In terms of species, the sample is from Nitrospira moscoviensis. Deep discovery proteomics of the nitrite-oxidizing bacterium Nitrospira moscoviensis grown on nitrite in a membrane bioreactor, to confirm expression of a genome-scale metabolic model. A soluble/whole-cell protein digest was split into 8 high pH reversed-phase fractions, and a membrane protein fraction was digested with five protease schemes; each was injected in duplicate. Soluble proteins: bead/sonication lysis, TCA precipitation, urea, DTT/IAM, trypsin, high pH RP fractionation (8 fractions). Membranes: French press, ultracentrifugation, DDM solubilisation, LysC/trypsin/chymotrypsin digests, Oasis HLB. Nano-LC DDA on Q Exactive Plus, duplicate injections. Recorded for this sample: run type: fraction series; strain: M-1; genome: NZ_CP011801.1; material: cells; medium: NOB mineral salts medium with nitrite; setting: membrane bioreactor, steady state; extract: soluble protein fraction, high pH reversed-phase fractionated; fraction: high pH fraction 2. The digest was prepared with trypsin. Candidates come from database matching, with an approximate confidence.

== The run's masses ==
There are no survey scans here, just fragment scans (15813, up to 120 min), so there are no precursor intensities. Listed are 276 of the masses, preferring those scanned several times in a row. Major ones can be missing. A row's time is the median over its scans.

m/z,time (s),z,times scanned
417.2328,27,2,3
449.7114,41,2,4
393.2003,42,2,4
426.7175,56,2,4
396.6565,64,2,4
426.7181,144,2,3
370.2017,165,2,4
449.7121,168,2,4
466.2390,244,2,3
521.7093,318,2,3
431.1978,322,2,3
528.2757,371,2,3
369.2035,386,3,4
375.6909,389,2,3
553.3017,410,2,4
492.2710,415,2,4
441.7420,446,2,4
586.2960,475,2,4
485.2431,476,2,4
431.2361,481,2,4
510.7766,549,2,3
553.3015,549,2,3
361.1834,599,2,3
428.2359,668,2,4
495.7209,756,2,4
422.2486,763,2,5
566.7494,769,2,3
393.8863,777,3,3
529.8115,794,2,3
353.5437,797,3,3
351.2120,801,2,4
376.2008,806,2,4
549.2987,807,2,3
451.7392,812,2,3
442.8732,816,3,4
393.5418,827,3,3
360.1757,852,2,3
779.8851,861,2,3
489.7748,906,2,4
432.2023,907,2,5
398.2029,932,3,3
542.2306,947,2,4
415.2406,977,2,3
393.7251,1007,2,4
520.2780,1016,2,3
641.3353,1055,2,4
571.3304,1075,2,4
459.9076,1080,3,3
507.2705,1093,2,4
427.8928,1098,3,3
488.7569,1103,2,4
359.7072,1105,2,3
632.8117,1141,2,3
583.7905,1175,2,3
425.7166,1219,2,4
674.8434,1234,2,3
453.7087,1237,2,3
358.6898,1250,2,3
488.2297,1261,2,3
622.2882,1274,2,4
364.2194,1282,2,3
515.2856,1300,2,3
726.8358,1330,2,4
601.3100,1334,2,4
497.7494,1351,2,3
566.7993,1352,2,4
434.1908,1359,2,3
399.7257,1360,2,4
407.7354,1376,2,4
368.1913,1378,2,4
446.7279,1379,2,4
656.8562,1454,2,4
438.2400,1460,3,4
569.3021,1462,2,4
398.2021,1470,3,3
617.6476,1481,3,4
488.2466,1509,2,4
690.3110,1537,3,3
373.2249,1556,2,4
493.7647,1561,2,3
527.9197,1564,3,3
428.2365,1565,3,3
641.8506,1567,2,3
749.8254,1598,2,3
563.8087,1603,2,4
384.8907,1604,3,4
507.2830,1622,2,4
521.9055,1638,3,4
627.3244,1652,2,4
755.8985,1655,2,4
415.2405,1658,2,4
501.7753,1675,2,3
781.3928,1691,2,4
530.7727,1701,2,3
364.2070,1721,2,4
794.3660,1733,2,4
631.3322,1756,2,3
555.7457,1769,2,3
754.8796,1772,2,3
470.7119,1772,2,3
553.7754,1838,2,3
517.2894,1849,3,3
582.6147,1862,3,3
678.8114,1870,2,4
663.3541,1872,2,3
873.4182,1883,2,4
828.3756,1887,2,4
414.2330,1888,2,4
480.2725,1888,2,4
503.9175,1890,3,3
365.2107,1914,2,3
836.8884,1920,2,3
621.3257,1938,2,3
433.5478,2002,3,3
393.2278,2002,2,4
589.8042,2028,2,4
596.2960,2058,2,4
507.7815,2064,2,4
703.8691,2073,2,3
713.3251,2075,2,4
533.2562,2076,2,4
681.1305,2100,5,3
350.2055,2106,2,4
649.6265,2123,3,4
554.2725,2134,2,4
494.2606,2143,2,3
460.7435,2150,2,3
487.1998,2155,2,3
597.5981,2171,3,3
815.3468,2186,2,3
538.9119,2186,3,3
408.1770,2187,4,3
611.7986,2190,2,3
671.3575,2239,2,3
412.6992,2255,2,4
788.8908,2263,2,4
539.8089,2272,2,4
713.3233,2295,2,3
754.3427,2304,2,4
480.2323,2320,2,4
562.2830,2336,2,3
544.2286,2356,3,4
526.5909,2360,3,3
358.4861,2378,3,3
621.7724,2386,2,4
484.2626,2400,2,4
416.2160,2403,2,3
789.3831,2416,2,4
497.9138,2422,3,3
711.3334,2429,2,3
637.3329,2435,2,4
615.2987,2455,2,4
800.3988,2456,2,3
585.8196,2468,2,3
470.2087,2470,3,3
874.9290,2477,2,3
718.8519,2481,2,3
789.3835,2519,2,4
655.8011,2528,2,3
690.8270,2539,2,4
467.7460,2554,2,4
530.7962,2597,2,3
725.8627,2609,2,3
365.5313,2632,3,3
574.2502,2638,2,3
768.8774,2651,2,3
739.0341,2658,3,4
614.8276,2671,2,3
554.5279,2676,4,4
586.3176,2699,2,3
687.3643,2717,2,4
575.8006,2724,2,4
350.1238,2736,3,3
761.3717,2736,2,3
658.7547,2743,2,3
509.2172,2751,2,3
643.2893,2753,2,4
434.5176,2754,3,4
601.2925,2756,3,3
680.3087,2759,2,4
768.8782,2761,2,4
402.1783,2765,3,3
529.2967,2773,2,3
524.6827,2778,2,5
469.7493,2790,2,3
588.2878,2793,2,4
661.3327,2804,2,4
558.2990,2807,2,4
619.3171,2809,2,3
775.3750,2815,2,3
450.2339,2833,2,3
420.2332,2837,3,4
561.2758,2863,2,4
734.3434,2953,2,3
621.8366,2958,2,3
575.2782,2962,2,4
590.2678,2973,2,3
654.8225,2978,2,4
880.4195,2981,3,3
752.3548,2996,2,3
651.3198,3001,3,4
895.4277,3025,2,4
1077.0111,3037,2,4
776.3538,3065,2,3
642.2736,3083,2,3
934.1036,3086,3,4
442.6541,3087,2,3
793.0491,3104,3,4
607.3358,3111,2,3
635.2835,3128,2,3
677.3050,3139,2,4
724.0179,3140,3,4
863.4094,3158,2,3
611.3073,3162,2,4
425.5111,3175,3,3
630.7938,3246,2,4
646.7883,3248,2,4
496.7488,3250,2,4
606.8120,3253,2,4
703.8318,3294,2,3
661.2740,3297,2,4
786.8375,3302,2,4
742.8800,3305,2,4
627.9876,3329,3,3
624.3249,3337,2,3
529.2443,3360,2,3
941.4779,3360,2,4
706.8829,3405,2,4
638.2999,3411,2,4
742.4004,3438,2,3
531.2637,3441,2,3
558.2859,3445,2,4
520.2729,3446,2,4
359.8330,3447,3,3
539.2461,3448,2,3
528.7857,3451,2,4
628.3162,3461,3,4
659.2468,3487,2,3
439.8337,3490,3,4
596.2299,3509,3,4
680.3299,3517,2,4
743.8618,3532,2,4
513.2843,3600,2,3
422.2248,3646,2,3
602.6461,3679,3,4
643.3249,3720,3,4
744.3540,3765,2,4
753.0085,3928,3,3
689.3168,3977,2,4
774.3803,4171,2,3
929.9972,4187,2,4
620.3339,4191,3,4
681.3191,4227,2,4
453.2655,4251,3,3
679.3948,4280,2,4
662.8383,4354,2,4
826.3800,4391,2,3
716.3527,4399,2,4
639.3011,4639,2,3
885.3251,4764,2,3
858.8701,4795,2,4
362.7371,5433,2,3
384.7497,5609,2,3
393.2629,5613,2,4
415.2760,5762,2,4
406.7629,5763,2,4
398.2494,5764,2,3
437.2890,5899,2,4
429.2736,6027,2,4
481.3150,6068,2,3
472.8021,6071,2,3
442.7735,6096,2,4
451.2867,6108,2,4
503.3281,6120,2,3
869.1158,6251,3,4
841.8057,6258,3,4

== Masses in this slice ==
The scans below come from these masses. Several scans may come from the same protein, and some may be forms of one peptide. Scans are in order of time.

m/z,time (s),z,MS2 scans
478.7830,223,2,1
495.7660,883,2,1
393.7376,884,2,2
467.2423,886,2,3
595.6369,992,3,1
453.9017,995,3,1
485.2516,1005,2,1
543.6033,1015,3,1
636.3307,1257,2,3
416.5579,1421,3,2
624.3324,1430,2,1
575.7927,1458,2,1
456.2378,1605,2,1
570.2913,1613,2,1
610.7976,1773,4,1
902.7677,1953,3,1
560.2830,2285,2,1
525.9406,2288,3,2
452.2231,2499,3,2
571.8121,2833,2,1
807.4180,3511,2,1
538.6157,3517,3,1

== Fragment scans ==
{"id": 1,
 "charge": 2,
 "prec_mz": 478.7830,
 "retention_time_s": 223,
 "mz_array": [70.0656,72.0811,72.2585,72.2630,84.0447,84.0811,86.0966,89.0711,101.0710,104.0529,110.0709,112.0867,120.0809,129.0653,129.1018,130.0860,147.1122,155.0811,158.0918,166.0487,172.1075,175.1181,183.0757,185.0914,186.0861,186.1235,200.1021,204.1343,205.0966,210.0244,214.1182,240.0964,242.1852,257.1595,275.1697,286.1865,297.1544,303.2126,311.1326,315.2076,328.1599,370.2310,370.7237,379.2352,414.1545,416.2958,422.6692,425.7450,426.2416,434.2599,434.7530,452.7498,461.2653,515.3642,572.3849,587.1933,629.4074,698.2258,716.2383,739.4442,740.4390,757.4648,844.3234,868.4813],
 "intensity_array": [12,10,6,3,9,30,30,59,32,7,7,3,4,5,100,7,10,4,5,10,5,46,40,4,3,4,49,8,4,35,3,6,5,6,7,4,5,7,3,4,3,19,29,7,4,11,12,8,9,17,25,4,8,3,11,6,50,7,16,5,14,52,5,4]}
Plausible peptides:
- AQQGGVLKR (secure)
Protein: Riboflavin biosynthesis protein RibBA (ribBA, A0A0K2G9V5)
Fragment ions: 757.4648: y7+; 629.4074: y6+; 200.1021: b2+; 175.1181: y1+; 183.0757: b2-NH3+; 101.0710: immonium Q; 86.0966: immonium L/I; 84.0811: immonium K-NH3; 370.7237: y7-NH3++; 434.7530: y8-NH3++; 740.4390: y7-NH3+; 572.3849: y5+; 416.2958: y3+; 72.0811: immonium V; 84.0447: immonium Q-NH3; 303.2126: y2+; 379.2352: y7++; 242.1852: int(LK); 158.0918: y1-NH3+; 172.1075: a2+; 286.1865: y2-NH3+; 315.2076: y6++; 214.1182: int(GGV); 328.1599: b3+; 112.0867: immonium R-NH3; 311.1326: b3-NH3+; 186.0861: int(QG); 515.3642: y4+

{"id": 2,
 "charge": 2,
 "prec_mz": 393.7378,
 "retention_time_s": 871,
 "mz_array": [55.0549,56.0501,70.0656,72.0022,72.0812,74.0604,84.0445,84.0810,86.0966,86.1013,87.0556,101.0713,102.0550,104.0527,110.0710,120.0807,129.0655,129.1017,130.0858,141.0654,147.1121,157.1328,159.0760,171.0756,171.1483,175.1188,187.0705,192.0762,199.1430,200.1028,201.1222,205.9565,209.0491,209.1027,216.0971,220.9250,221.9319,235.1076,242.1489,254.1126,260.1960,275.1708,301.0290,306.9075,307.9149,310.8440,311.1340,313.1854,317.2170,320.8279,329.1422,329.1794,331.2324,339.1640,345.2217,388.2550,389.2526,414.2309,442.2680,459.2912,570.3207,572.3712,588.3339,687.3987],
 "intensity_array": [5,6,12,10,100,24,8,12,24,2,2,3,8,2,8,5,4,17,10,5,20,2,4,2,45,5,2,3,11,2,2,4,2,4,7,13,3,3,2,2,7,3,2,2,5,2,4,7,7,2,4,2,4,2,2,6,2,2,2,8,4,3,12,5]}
Plausible peptides:
- VVEAAGLK (secure)
Protein: UDP-N-acetylenolpyruvoylglucosamine reductase (murB, A0A0K2G802)
Fragment ions: 72.0812: immonium V; 171.1483: a2+; 86.0966: immonium L/I; 147.1121: y1+; 129.1017: y1-H2O+; 588.3339: y6+; 84.0810: immonium K-NH3; 199.1430: b2+; 130.0858: y1-NH3+; 84.0445: immonium E-H2O; 459.2912: y5+; 102.0550: immonium E; 317.2170: y3+; 260.1960: y2+; 313.1854: int(AAGL); 388.2550: y4+; 687.3987: y7+; 129.0655: int(AG); 570.3207: y6-H2O+; 329.1422: int(EAAG); 101.0713: int(AG-CO); 242.1489: int(AGL); 200.1028: int(AAG); 442.2680: y5-NH3+

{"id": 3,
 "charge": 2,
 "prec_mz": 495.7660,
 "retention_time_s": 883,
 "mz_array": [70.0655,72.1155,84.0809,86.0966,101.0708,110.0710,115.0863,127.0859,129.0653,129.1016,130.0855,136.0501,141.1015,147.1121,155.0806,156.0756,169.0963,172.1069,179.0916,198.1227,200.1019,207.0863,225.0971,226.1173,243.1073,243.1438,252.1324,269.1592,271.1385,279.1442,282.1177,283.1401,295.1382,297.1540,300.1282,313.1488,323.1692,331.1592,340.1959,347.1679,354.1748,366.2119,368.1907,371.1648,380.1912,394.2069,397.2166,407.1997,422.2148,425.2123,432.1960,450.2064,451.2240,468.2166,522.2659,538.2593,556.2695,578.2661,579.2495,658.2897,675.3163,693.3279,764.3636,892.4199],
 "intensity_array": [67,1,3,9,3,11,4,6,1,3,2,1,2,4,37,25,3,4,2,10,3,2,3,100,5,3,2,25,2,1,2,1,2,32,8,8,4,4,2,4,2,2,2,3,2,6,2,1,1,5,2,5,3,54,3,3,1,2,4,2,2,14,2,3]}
Plausible peptides:
- LGEMKDAVK (uncertain)
Protein: UDP-N-acetylenolpyruvoylglucosamine reductase (murB, A0A0K2G802), if the peptide is right
Fragment ions: 86.0966: immonium L/I; 147.1121: y1+; 129.1016: y1-H2O+; 84.0809: immonium K-NH3; 130.0855: y1-NH3+; 271.1385: b5-H2O++

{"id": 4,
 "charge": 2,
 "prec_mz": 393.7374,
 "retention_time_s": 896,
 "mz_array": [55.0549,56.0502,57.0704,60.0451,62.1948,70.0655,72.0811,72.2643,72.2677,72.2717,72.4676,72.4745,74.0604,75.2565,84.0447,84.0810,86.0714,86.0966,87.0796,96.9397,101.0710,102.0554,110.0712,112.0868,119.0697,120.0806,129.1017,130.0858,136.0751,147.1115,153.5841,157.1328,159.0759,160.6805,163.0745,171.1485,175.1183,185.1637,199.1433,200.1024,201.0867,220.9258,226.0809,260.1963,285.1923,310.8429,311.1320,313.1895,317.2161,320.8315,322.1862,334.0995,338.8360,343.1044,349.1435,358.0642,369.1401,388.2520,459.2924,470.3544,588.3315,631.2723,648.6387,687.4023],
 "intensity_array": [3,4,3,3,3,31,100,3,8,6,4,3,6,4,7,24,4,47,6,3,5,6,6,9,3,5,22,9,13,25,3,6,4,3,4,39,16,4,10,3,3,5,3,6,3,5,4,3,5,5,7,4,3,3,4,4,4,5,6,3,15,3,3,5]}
Same precursor as scan 2 and at about the same time. Recurring here: scan 2's b2+, y1+, y2+, y3+, y4+, y5+, y6+ and y7+.
Plausible peptides:
- VVEAAGLK (secure)
Protein: UDP-N-acetylenolpyruvoylglucosamine reductase (murB, A0A0K2G802)
Fragment ions: 72.0811: immonium V; 86.0966: immonium L/I; 171.1485: a2+; 147.1115: y1+; 84.0810: immonium K-NH3; 129.1017: y1-H2O+; 588.3315: y6+; 199.1433: b2+; 130.0858: y1-NH3+; 84.0447: immonium E-H2O; 260.1963: y2+; 102.0554: immonium E; 459.2924: y5+; 687.4023: y7+; 317.2161: y3+; 388.2520: y4+; 201.0867: int(EA); 200.1024: int(AAG)

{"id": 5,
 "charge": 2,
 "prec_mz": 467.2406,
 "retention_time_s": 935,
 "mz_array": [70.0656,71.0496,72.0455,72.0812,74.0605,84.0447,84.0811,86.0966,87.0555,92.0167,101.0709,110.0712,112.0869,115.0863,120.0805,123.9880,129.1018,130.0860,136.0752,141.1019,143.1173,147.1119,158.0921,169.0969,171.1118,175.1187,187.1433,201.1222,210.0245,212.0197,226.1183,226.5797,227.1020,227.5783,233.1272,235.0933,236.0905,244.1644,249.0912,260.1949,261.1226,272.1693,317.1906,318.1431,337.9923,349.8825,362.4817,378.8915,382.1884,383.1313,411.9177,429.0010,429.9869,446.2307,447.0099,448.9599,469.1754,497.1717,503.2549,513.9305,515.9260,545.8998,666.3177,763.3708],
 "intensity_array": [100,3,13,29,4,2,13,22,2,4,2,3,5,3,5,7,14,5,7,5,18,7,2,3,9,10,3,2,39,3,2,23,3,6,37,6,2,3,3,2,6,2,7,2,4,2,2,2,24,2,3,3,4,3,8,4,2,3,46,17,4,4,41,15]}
Plausible peptides:
- VAPYGEAAR (secure)
Protein: histidine kinase (NITMOv2_2680, A0A0K2GEP9)
Fragment ions: 70.0656: immonium P; 503.2549: y5+; 666.3177: y6+; 233.1272: int(PY-CO); 72.0812: immonium V; 382.1884: y7++; 143.1173: a2+; 763.3708: y7+; 175.1187: y1+; 171.1118: b2+; 317.1906: y3+; 136.0752: immonium Y; 261.1226: int(PY); 112.0869: immonium R-NH3; 141.1019: int(AP-CO); 446.2307: y4+; 169.0969: int(AP); 84.0447: immonium E-H2O; 158.0921: y1-NH3+; 318.1431: int(PYG)

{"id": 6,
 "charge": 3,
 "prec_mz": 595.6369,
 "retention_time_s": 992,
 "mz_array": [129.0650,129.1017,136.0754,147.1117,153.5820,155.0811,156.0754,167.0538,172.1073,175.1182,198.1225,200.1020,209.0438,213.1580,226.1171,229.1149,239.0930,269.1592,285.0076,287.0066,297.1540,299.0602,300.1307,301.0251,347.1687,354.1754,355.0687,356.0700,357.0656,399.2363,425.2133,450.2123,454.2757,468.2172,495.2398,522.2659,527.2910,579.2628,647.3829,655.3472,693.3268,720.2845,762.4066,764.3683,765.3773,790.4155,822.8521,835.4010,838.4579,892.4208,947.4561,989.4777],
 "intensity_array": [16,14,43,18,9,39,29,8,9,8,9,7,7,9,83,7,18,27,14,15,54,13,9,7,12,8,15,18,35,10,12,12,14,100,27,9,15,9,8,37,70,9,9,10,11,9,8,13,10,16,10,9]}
Plausible peptides:
- RLEQQYEQQQHVAK (probable)
Protein: Putative Transposon Tn7 transposition protein TnsB (NITMOv2_0119, A0A0K2GJK8)
Fragment ions: 136.0754: immonium Y; 655.3472: b5+; 147.1117: y1+; 527.2910: b4+; 454.2757: y4+; 129.1017: y1-H2O+; 947.4561: b7+; 838.4579: y7+; 399.2363: b3+
Apparently also in the isolation window: AGAPGAAPQPAGSH (2+), giving 129.0650: b2+; 156.0754: y1+; 200.1020: b3+; 297.1540: b4+; 300.1307: y3+; 354.1754: b5+; 425.2133: b6+; 468.2172: y5+; 693.3268: y7+; 764.3683: y8+; 835.4010: y9+; 892.4208: y10+; 989.4777: y11+

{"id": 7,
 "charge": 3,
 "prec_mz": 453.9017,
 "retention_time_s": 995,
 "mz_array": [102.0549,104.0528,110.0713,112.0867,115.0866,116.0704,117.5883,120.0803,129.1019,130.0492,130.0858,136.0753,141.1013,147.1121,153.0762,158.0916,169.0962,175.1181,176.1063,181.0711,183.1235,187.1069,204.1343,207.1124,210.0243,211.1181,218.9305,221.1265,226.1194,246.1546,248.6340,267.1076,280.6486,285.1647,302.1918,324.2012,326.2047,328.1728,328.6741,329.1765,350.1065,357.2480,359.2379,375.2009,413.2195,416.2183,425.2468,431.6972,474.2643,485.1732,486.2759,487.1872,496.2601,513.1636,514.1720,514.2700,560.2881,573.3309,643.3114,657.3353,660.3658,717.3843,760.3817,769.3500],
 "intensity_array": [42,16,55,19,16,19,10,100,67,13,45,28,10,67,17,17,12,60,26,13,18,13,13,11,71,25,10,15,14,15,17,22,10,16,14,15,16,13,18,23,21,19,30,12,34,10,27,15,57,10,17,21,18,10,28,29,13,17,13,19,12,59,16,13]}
Plausible peptides:
- RAGQTEGSVDLAR (secure)
Protein: Riboflavin biosynthesis protein RibBA (ribBA, A0A0K2G9V5)
Fragment ions: 175.1181: y1+; 717.3843: y7+; 474.2643: y4+; 102.0549: immonium E; 413.2195: b4+; 359.2379: y3+; 514.2700: b5+; 211.1181: b2-NH3+; 112.0867: immonium R-NH3; 496.2601: b5-H2O+; 573.3309: y5+; 248.6340: b5-H2O++; 158.0916: y1-NH3+; 486.2759: a5+; 285.1647: b3+; 246.1546: y2+; 643.3114: b6+; 769.3500: b8-H2O+; 660.3658: y6+; 207.1124: b4++

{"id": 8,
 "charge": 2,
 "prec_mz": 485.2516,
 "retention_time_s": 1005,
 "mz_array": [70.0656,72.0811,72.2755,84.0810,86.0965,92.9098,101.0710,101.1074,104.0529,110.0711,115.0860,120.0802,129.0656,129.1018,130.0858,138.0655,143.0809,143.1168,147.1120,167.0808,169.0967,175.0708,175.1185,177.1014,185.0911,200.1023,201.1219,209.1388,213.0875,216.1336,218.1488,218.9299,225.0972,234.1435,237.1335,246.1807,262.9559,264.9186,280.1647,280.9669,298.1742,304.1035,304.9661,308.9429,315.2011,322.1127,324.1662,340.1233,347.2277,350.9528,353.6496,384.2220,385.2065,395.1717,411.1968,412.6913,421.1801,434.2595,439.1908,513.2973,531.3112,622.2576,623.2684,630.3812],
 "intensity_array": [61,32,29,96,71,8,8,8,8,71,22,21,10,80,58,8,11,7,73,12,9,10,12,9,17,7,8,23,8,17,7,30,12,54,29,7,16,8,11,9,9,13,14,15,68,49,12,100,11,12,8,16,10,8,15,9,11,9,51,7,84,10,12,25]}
Plausible peptides:
- DSHVPSISK (secure)
Protein: Putative Transposon Tn7 transposition protein TnsB (NITMOv2_0119, A0A0K2GJK8)
Fragment ions: 340.1233: b3+; 84.0810: immonium K-NH3; 531.3112: y5+; 129.1018: y1-H2O+; 147.1120: y1+; 86.0965: immonium L/I; 110.0711: immonium H; 70.0656: immonium P; 130.0858: y1-NH3+; 234.1435: y2+; 439.1908: b4+; 322.1127: b3-H2O+; 72.0811: immonium V; 237.1335: int(HV); 630.3812: y6+; 209.1388: int(HV-CO); 216.1336: y2-H2O+; 185.0911: int(PS); 384.2220: y7++; 411.1968: a4+; 225.0972: int(SH); 167.0808: int(PS-H2O); 324.1662: int(SHV); 347.2277: y3+; 421.1801: b4-H2O+; 280.1647: int(PSI-H2O); 385.2065: int(PSIS); 175.0708: a2+; 298.1742: int(PSI); 434.2595: y4+; 201.1219: int(SI); 101.1074: immonium K; 513.2973: y5-H2O+

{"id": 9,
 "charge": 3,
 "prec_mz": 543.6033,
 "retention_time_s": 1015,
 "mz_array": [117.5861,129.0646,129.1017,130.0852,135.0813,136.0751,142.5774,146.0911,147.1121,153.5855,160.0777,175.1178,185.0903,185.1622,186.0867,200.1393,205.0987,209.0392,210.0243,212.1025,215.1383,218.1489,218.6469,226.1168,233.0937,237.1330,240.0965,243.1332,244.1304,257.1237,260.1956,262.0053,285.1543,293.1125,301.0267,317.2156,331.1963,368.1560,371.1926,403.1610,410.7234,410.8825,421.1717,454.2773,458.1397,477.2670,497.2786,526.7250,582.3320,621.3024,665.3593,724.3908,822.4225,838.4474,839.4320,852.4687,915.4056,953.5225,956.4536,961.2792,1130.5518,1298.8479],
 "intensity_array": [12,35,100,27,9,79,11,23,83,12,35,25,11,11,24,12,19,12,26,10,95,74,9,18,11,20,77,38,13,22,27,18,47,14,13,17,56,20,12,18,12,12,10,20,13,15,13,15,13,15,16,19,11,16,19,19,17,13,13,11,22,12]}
Relative to scan 6, the neutral mass is about 156.10 Da lighter. The peaks in common include scan 6's y1+, y4+ and y7+. Shifted by that mass: scan 6's b3+ to 243.1332 (b2+ here), b4+ to 371.1926 (b3+ here).
Plausible peptides:
- LEQQYEQQQHVAK (secure)
Protein: Putative Transposon Tn7 transposition protein TnsB (NITMOv2_0119, A0A0K2GJK8)
Fragment ions: 129.1017: y1-H2O+; 215.1383: a2+; 147.1121: y1+; 136.0751: immonium Y; 218.1489: y2+; 243.1332: b2+; 130.0852: y1-NH3+; 1130.5518: y9+; 454.2773: y4+; 403.1610: int(QYE-H2O); 317.2156: y3+; 838.4474: y7+; 621.3024: y10-NH3++; 582.3320: y5+; 200.1393: y2-H2O+; 371.1926: b3+; 421.1717: int(QYE)

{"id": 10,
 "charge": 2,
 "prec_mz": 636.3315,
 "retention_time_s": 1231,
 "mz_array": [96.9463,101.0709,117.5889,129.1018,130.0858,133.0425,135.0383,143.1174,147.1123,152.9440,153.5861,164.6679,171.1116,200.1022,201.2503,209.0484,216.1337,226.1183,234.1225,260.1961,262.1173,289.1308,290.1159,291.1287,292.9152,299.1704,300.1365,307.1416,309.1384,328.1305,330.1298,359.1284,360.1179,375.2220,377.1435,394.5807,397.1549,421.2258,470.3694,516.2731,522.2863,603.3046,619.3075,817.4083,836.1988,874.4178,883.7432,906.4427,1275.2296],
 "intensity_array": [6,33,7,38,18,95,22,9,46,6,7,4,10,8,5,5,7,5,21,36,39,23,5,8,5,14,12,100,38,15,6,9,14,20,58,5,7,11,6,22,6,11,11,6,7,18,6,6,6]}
Plausible peptides:
- VAQVGDVSPGQSK (secure)
Protein: Putative 2Fe-2S ferredoxin (NITMOv2_4488, A0A0K2GJR2)
Fragment ions: 147.1123: y1+; 129.1018: y1-H2O+; 101.0709: immonium Q; 516.2731: y5+; 130.0858: y1-NH3+; 874.4178: y9+; 299.1704: b3+; 603.3046: y6+; 171.1116: b2+; 143.1174: a2+; 216.1337: y2-H2O+; 817.4083: y8+

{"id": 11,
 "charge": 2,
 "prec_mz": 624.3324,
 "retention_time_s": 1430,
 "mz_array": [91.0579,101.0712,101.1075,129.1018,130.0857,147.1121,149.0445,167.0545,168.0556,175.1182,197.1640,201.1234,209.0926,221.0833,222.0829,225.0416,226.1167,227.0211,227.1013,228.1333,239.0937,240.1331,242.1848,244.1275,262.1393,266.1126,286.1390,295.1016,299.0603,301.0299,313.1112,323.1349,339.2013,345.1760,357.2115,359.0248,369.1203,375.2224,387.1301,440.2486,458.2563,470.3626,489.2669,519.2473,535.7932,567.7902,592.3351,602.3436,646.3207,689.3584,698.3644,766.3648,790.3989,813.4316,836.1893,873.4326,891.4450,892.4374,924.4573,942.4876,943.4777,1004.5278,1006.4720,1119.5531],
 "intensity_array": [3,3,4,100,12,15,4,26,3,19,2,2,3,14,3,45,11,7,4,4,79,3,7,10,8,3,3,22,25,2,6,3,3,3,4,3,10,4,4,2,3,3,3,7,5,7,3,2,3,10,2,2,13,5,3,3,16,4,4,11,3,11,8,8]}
Plausible peptides:
- KDITTGISAADR (secure)
Protein: Riboflavin biosynthesis protein RibBA (ribBA, A0A0K2G9V5)
Fragment ions: 175.1182: y1+; 891.4450: y9+; 790.3989: y8+; 226.1167: b2-H2O+; 1004.5278: y10+; 689.3584: y7+; 244.1275: b2+; 1119.5531: y11+; 519.2473: y5+; 357.2115: b3+; 227.1013: b2-NH3+; 101.1075: a1+; 345.1760: y7++; 339.2013: b3-H2O+; 873.4326: y9-H2O+; 458.2563: b4+; 440.2486: b4-H2O+

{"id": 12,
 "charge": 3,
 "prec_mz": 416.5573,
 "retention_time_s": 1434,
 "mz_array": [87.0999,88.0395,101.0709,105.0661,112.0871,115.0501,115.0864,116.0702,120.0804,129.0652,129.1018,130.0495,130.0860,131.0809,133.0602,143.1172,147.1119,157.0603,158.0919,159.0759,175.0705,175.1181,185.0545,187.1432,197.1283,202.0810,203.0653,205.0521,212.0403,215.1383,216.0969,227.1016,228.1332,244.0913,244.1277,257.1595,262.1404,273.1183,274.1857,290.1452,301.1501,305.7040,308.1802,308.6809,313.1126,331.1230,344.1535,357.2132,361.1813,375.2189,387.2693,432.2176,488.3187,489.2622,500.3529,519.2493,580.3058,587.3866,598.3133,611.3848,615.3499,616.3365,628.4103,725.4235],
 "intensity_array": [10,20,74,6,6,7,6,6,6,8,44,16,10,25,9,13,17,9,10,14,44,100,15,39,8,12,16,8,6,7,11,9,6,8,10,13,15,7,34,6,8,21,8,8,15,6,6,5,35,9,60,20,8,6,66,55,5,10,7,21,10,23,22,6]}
The same neutral mass as scan 11, at another charge and at about the same time. Shared peaks include that scan's b2+, b3+, y1+ and y5+.
Plausible peptides:
- KDITTGISAADR (secure)
Protein: Riboflavin biosynthesis protein RibBA (ribBA, A0A0K2G9V5)
Fragment ions: 175.1181: y1+; 519.2493: y5+; 361.1813: y3+; 432.2176: y4+; 88.0395: immonium D; 158.0919: y1-NH3+; 244.1277: b2+; 227.1016: b2-NH3+; 273.1183: y2-NH3+; 598.3133: b6-H2O+; 112.0871: immonium R-NH3; 290.1452: y2+; 344.1535: y3-NH3+; 357.2132: b3+

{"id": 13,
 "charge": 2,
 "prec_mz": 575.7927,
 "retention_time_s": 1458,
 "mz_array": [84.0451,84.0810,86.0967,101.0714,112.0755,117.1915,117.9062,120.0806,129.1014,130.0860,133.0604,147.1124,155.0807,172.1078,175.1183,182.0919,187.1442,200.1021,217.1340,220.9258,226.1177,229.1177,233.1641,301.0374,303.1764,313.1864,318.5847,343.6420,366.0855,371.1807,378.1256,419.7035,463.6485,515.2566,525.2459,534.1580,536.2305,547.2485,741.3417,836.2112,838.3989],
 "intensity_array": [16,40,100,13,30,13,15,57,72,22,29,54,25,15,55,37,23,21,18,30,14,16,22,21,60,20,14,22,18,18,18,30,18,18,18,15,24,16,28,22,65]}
Plausible peptides:
- QALPPEPDQR (secure)
Protein: Putative Zn-dependent peptidase, M16 family (NITMOv2_4176, A0A0K2GHZ8)
Fragment ions: 86.0967: immonium L/I; 838.3989: y7+; 303.1764: y2+; 175.1183: y1+; 182.0919: b2-H2O+; 419.7035: y7++; 741.3417: y6+; 536.2305: int(PPEPD); 200.1021: b2+; 313.1864: b3+; 515.2566: y4+; 371.1807: y6++; 84.0451: immonium E-H2O; 172.1078: a2+; 101.0714: a1+

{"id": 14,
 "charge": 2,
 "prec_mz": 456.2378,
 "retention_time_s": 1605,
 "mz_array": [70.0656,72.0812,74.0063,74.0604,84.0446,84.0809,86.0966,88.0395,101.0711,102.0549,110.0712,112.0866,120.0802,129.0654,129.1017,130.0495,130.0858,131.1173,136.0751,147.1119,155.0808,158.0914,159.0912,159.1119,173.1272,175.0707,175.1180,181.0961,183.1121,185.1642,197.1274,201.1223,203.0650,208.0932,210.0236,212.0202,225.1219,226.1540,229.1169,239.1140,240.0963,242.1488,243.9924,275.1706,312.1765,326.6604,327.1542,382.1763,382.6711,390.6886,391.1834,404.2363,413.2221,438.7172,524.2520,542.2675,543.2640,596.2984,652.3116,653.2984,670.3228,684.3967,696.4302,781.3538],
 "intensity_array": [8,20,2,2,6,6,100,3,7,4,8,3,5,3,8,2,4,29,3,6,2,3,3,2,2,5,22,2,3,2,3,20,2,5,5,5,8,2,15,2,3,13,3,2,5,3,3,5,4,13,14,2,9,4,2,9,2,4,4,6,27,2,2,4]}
Plausible peptides:
- LQQETHR (secure)
Protein: Putative octaheme cytochrome c (NITMOv2_1281, A0A0K2GA08)
Fragment ions: 86.0966: immonium L/I; 670.3228: y5+; 175.1180: y1+; 391.1834: y6-NH3++; 390.6886: y6-H2O++; 242.1488: b2+; 413.2221: y3+; 542.2675: y4+; 110.0712: immonium H; 225.1219: b2-NH3+; 101.0711: immonium Q; 84.0446: immonium E-H2O; 653.2984: y5-NH3+; 312.1765: y2+; 652.3116: y5-H2O+; 781.3538: y6-NH3+; 102.0549: immonium E; 326.6604: y5-H2O++; 112.0866: immonium R-NH3; 158.0914: y1-NH3+; 327.1542: y5-NH3++; 74.0604: immonium T; 239.1140: int(TH); 524.2520: y4-H2O+

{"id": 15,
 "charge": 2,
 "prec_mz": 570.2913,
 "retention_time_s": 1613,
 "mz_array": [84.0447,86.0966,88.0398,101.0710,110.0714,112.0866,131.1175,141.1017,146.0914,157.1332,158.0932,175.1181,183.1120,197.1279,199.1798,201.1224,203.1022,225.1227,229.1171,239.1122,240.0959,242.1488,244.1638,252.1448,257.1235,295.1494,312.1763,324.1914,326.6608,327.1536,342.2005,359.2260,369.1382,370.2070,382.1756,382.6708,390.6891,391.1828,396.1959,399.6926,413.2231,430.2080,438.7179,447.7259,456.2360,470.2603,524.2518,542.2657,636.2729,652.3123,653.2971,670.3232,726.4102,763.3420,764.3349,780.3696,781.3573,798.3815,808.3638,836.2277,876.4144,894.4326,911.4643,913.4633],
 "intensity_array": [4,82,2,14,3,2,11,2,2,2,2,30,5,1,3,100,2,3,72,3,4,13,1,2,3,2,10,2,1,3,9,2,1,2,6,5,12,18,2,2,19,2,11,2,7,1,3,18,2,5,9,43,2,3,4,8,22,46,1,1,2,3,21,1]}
Compared with scan 14, the neutral mass is about 228.11 Da heavier. Shared peaks include scan 14's y1+, y2+, y3+, y4+ and y5+. Shifted by that mass: scan 14's b2+ to 470.2603 (b4+ here).
Plausible peptides:
- DLLQQETHR (secure)
Protein: Putative octaheme cytochrome c (NITMOv2_1281, A0A0K2GA08)
Fragment ions: 201.1224: a2+; 86.0966: immonium L/I; 229.1171: b2+; 798.3815: y6+; 670.3232: y5+; 175.1181: y1+; 781.3573: y6-NH3+; 911.4643: y7+; 413.2231: y3+; 542.2657: y4+; 391.1828: y6-NH3++; 101.0710: immonium Q; 242.1488: int(LQ); 390.6891: y6-H2O++; 312.1763: y2+; 342.2005: b3+; 653.2971: y5-NH3+; 780.3696: y6-H2O+; 456.2360: y7++; 652.3123: y5-H2O+; 84.0447: immonium E-H2O; 257.1235: int(QQ); 110.0714: immonium H; 524.2518: y4-H2O+; 239.1122: int(TH); 327.1536: y5-NH3++; 894.4326: y7-NH3+; 112.0866: immonium R-NH3; 88.0398: a1+; 324.1914: b3-H2O+; 399.6926: y6++; 295.1494: y2-NH3+; 370.2070: int(LQQ); 447.7259: y7-NH3++; 158.0932: y1-NH3+; 396.1959: y3-NH3+; 470.2603: b4+; 326.6608: y5-H2O++

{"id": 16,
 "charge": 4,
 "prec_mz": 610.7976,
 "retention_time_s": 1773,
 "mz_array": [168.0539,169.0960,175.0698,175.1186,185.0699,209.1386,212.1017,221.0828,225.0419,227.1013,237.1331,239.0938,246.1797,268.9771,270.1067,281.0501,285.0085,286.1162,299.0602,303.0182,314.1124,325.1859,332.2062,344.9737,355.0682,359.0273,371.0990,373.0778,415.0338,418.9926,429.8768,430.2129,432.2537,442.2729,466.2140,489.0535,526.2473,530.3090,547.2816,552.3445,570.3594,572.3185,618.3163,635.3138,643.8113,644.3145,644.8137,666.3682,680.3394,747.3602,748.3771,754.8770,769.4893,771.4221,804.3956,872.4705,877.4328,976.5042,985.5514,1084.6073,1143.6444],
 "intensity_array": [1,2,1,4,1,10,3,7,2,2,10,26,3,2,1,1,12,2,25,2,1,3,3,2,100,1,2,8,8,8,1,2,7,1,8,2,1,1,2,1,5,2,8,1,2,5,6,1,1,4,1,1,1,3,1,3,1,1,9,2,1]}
Plausible peptides: no confident match

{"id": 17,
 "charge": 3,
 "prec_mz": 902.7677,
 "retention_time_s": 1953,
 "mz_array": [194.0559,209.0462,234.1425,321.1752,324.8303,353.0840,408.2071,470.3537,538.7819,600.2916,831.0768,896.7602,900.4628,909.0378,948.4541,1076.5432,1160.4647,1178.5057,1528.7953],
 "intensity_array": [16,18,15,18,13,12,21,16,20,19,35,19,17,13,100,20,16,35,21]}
Plausible peptides:
- ESPEGAAHQEAAPAAGGVKPSDAVASSSK (probable)
Protein: Cytoskeleton protein RodZ-like C-terminal domain-containing protein (NITMOv2_3687, A0A0K2GGV8)
Fragment ions: 948.4541: y10+; 1178.5057: b12+; 408.2071: y4+; 1528.7953: y17+; 1076.5432: y11+; 538.7819: y11++; 896.7602: p-H2O+++; 321.1752: y3+; 900.4628: y20++; 234.1425: y2+

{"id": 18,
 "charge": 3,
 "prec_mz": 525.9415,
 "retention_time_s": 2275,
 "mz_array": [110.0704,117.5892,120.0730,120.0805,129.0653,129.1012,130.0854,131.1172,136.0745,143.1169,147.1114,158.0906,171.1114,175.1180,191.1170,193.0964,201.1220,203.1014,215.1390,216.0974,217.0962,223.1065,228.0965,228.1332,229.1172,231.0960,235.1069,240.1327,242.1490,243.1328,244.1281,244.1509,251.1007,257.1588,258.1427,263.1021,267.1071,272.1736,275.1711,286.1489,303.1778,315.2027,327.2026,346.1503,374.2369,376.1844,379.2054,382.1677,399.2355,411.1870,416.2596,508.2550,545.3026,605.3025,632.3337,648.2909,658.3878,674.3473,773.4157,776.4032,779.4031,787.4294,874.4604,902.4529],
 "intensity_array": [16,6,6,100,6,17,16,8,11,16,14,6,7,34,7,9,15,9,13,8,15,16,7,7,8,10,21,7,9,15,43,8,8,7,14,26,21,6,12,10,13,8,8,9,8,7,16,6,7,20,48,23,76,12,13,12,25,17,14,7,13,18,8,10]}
Plausible peptides:
- LQHEPPTDLELQR (secure)
Protein: Putative Zn-dependent peptidase, M16 family (NITMOv2_4176, A0A0K2GHZ8)
Fragment ions: 545.3026: y4+; 416.2596: y3+; 175.1180: y1+; 658.3878: y5+; 508.2550: b4+; 411.1870: int(PPTD); 379.2054: b3+; 110.0704: immonium H; 773.4157: y6+; 303.1778: y2+; 605.3025: b5+; 286.1489: y2-NH3+; 242.1490: b2+; 874.4604: y7+; 399.2355: y3-NH3+; 158.0906: y1-NH3+
Apparently also in the isolation window: FDLEGNVQK (2+), giving 147.1114: y1+; 263.1021: b2+; 275.1711: y2+; 374.2369: y3+; 376.1844: b3+; 674.3473: y6+; 787.4294: y7+; 902.4529: y8+

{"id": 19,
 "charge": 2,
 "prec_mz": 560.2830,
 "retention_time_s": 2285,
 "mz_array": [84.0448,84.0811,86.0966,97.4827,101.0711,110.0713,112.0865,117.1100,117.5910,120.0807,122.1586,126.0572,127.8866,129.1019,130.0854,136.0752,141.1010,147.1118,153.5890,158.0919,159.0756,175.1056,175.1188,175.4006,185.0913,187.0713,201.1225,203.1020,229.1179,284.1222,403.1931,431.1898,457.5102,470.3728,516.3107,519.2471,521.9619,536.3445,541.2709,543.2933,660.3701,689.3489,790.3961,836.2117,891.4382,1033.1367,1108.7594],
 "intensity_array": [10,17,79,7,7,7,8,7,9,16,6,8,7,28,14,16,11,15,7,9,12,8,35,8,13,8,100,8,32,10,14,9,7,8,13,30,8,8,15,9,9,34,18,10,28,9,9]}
Relative to scan 12, the neutral mass is about 128.10 Da lighter. The peaks in common include scan 12's y1+ and y5+. Moved by the same mass: scan 12's b3+ to 229.1179 (b2+ here).
Plausible peptides:
- DITTGISAADR (secure)
Protein: Riboflavin biosynthesis protein RibBA (ribBA, A0A0K2G9V5)
Fragment ions: 201.1225: a2+; 86.0966: immonium L/I; 175.1188: y1+; 689.3489: y7+; 229.1179: b2+; 519.2471: y5+; 891.4382: y9+; 790.3961: y8+; 185.0913: int(TT-H2O); 159.0756: int(TG); 158.0919: y1-NH3+; 112.0865: immonium R-NH3; 187.0713: int(AD); 175.1056: int(TT-CO); 203.1020: int(TT)

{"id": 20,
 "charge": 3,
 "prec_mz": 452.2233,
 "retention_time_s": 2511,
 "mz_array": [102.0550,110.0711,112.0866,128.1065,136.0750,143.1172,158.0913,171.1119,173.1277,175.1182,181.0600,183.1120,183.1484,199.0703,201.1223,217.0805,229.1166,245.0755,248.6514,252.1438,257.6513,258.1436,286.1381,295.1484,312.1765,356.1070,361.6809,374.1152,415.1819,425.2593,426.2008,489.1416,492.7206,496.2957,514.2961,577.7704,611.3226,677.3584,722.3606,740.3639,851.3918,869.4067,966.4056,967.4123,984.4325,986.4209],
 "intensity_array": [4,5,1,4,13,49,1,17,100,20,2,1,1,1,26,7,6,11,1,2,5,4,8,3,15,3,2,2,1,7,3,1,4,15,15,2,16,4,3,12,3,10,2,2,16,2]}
Plausible peptides:
- SLGLDEEDAIHR (secure)
Protein: Cytoskeleton protein RodZ-like C-terminal domain-containing protein (NITMOv2_3687, A0A0K2GGV8)
Fragment ions: 173.1277: a2+; 143.1172: int(LG-CO); 201.1223: b2+; 175.1182: y1+; 171.1119: int(LG); 984.4325: y8+; 611.3226: y5+; 496.2957: y4+; 312.1765: y2+; 740.3639: y6+; 245.0755: int(DE); 869.4067: y7+; 286.1381: int(GLD); 217.0805: int(DE-CO); 425.2593: y3+; 229.1166: int(LD); 110.0711: immonium H; 102.0550: immonium E; 492.7206: y8++; 258.1436: b3+; 426.2008: y7-H2O++; 295.1484: y2-NH3+; 722.3606: y6-H2O+; 356.1070: int(DEE-H2O); 851.3918: y7-H2O+; 577.7704: y10++; 967.4123: y8-NH3+; 374.1152: int(DEE); 361.6809: y6-H2O++; 183.1120: b2-H2O+; 112.0866: immonium R-NH3; 248.6514: y4++; 489.1416: int(DEED); 158.0913: y1-NH3+; 415.1819: int(GLDE)

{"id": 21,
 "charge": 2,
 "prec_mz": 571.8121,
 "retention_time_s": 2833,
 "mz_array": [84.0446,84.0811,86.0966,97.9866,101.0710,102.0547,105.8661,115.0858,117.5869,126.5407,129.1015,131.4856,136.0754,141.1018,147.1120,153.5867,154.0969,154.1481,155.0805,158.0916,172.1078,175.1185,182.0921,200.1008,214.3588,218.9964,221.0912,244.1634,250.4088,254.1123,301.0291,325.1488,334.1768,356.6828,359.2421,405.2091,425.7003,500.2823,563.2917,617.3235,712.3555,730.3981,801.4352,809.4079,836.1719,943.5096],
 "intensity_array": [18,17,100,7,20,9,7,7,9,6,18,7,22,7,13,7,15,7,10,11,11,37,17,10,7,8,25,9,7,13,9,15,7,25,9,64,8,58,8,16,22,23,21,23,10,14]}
Plausible peptides:
- QAAAALEEALR (secure)
Protein: Putative RNA polymerase sigma-E factor (NITMOv2_4567, A0A0K2GJ30)
Fragment ions: 86.0966: immonium L/I; 175.1185: y1+; 730.3981: y6+; 801.4352: y7+; 101.0710: a1+; 84.0446: immonium E-H2O; 182.0921: b2-H2O+; 617.3235: y5+; 325.1488: b4-NH3+; 943.5096: y9+; 254.1123: b3-NH3+; 172.1078: a2+; 158.0916: y1-NH3+; 200.1008: b2+; 359.2421: y3+; 102.0547: immonium E; 563.2917: p-NH3++

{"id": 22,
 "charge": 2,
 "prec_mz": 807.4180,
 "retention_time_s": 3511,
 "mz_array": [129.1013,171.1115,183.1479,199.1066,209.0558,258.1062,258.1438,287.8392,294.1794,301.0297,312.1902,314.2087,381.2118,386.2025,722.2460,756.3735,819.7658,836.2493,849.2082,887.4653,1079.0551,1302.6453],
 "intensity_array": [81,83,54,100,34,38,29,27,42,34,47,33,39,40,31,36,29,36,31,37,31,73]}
Plausible peptides:
- TPISAEQLEQIEQK (uncertain)
Protein: AMP nucleosidase (NITMOv2_4287, A0A0K2GIH1), if the peptide is right
Fragment ions: 199.1066: b2+; 171.1115: a2+; 129.1013: y1-H2O+; 1302.6453: y11+; 312.1902: b3+; 294.1794: b3-H2O+; 386.2025: y3-H2O+; 381.2118: b4-H2O+; 258.1062: int(EQ); 756.3735: y6-H2O+; 258.1438: y2-NH3+

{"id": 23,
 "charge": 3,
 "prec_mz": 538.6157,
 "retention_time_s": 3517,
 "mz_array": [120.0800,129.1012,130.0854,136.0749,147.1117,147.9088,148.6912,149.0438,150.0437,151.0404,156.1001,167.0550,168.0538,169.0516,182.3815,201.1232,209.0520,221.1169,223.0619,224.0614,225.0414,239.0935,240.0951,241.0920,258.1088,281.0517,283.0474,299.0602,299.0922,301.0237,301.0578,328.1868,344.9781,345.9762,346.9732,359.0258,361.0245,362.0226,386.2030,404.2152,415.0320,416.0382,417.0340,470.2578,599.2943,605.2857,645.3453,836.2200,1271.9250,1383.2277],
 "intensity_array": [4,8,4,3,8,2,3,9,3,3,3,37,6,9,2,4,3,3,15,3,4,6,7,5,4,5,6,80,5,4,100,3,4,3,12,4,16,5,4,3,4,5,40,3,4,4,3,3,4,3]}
Plausible peptides:
- TPISAEQLEQIEQK (probable)
Protein: AMP nucleosidase (NITMOv2_4287, A0A0K2GIH1)
Fragment ions: 129.1012: y1-H2O+; 147.1117: y1+; 599.2943: b6+; 130.0854: y1-NH3+; 386.2030: y3-H2O+; 645.3453: y5+; 470.2578: b5+; 404.2152: y3+

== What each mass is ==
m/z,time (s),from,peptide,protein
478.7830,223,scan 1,AQQGGVLKR,ribBA
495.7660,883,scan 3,LGEMKDAVK (uncertain),"murB, if the peptide is right"
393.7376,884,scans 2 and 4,VVEAAGLK,murB
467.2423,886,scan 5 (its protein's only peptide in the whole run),VAPYGEAAR,histidine kinase (A0A0K2GEP9) (rests on one peptide)
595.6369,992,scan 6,RLEQQYEQQQHVAK,Putative Transposon Tn7 transposition protein TnsB (A0A0K2GJK8)
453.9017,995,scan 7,RAGQTEGSVDLAR,ribBA
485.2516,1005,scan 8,DSHVPSISK,Putative Transposon Tn7 transposition protein TnsB (A0A0K2GJK8)
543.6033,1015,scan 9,LEQQYEQQQHVAK,Putative Transposon Tn7 transposition protein TnsB (A0A0K2GJK8)
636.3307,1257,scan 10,VAQVGDVSPGQSK,Putative 2Fe-2S ferredoxin (A0A0K2GJR2)
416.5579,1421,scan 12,KDITTGISAADR,ribBA
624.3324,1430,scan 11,KDITTGISAADR,ribBA
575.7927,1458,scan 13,QALPPEPDQR,"Putative Zn-dependent peptidase, M16 family (A0A0K2GHZ8)"
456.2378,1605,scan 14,LQQETHR,Putative octaheme cytochrome c (A0A0K2GA08)
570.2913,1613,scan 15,DLLQQETHR,Putative octaheme cytochrome c (A0A0K2GA08)
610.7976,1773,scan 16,unassigned,-
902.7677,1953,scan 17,ESPEGAAHQEAAPAAGGVKPSDAVASSSK,Cytoskeleton protein RodZ-like C-terminal domain-containing protein (A0A0K2GGV8)
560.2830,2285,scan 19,DITTGISAADR,ribBA
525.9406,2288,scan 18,LQHEPPTDLELQR,"Putative Zn-dependent peptidase, M16 family (A0A0K2GHZ8)"
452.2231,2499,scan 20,SLGLDEEDAIHR,Cytoskeleton protein RodZ-like C-terminal domain-containing protein (A0A0K2GGV8)
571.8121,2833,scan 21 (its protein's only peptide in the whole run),QAAAALEEALR,Putative RNA polymerase sigma-E factor (A0A0K2GJ30) (rests on one peptide)
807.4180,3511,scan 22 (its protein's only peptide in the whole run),TPISAEQLEQIEQK (uncertain),"AMP nucleosidase (A0A0K2GIH1), if the peptide is right (rests on one peptide)"
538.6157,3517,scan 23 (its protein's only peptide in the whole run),TPISAEQLEQIEQK,AMP nucleosidase (A0A0K2GIH1) (rests on one peptide)

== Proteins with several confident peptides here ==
- Scans 1, 7, 11, 12 and 19: 4 peptides of Riboflavin biosynthesis protein RibBA (ribBA, A0A0K2G9V5). These scans cover residues 95-106 and 134-154 of its 402 residues.
- Scans 6, 8 and 9: 3 peptides of Putative Transposon Tn7 transposition protein TnsB (NITMOv2_0119, A0A0K2GJK8). These scans cover residues 648-656 and 668-681 of its 729 residues.
- Scans 13 and 18: 2 peptides of Putative Zn-dependent peptidase, M16 family (NITMOv2_4176, A0A0K2GHZ8). These scans cover residues 247-256 and 358-370 of its 459 residues.
- Scans 14 and 15: 2 peptides of Putative octaheme cytochrome c (NITMOv2_1281, A0A0K2GA08). These scans cover residues 437-445 of its 474 residues.
- Scans 17 and 20: 2 peptides of Cytoskeleton protein RodZ-like C-terminal domain-containing protein (NITMOv2_3687, A0A0K2GGV8). These scans cover residues 60-71 and 149-177 of its 305 residues.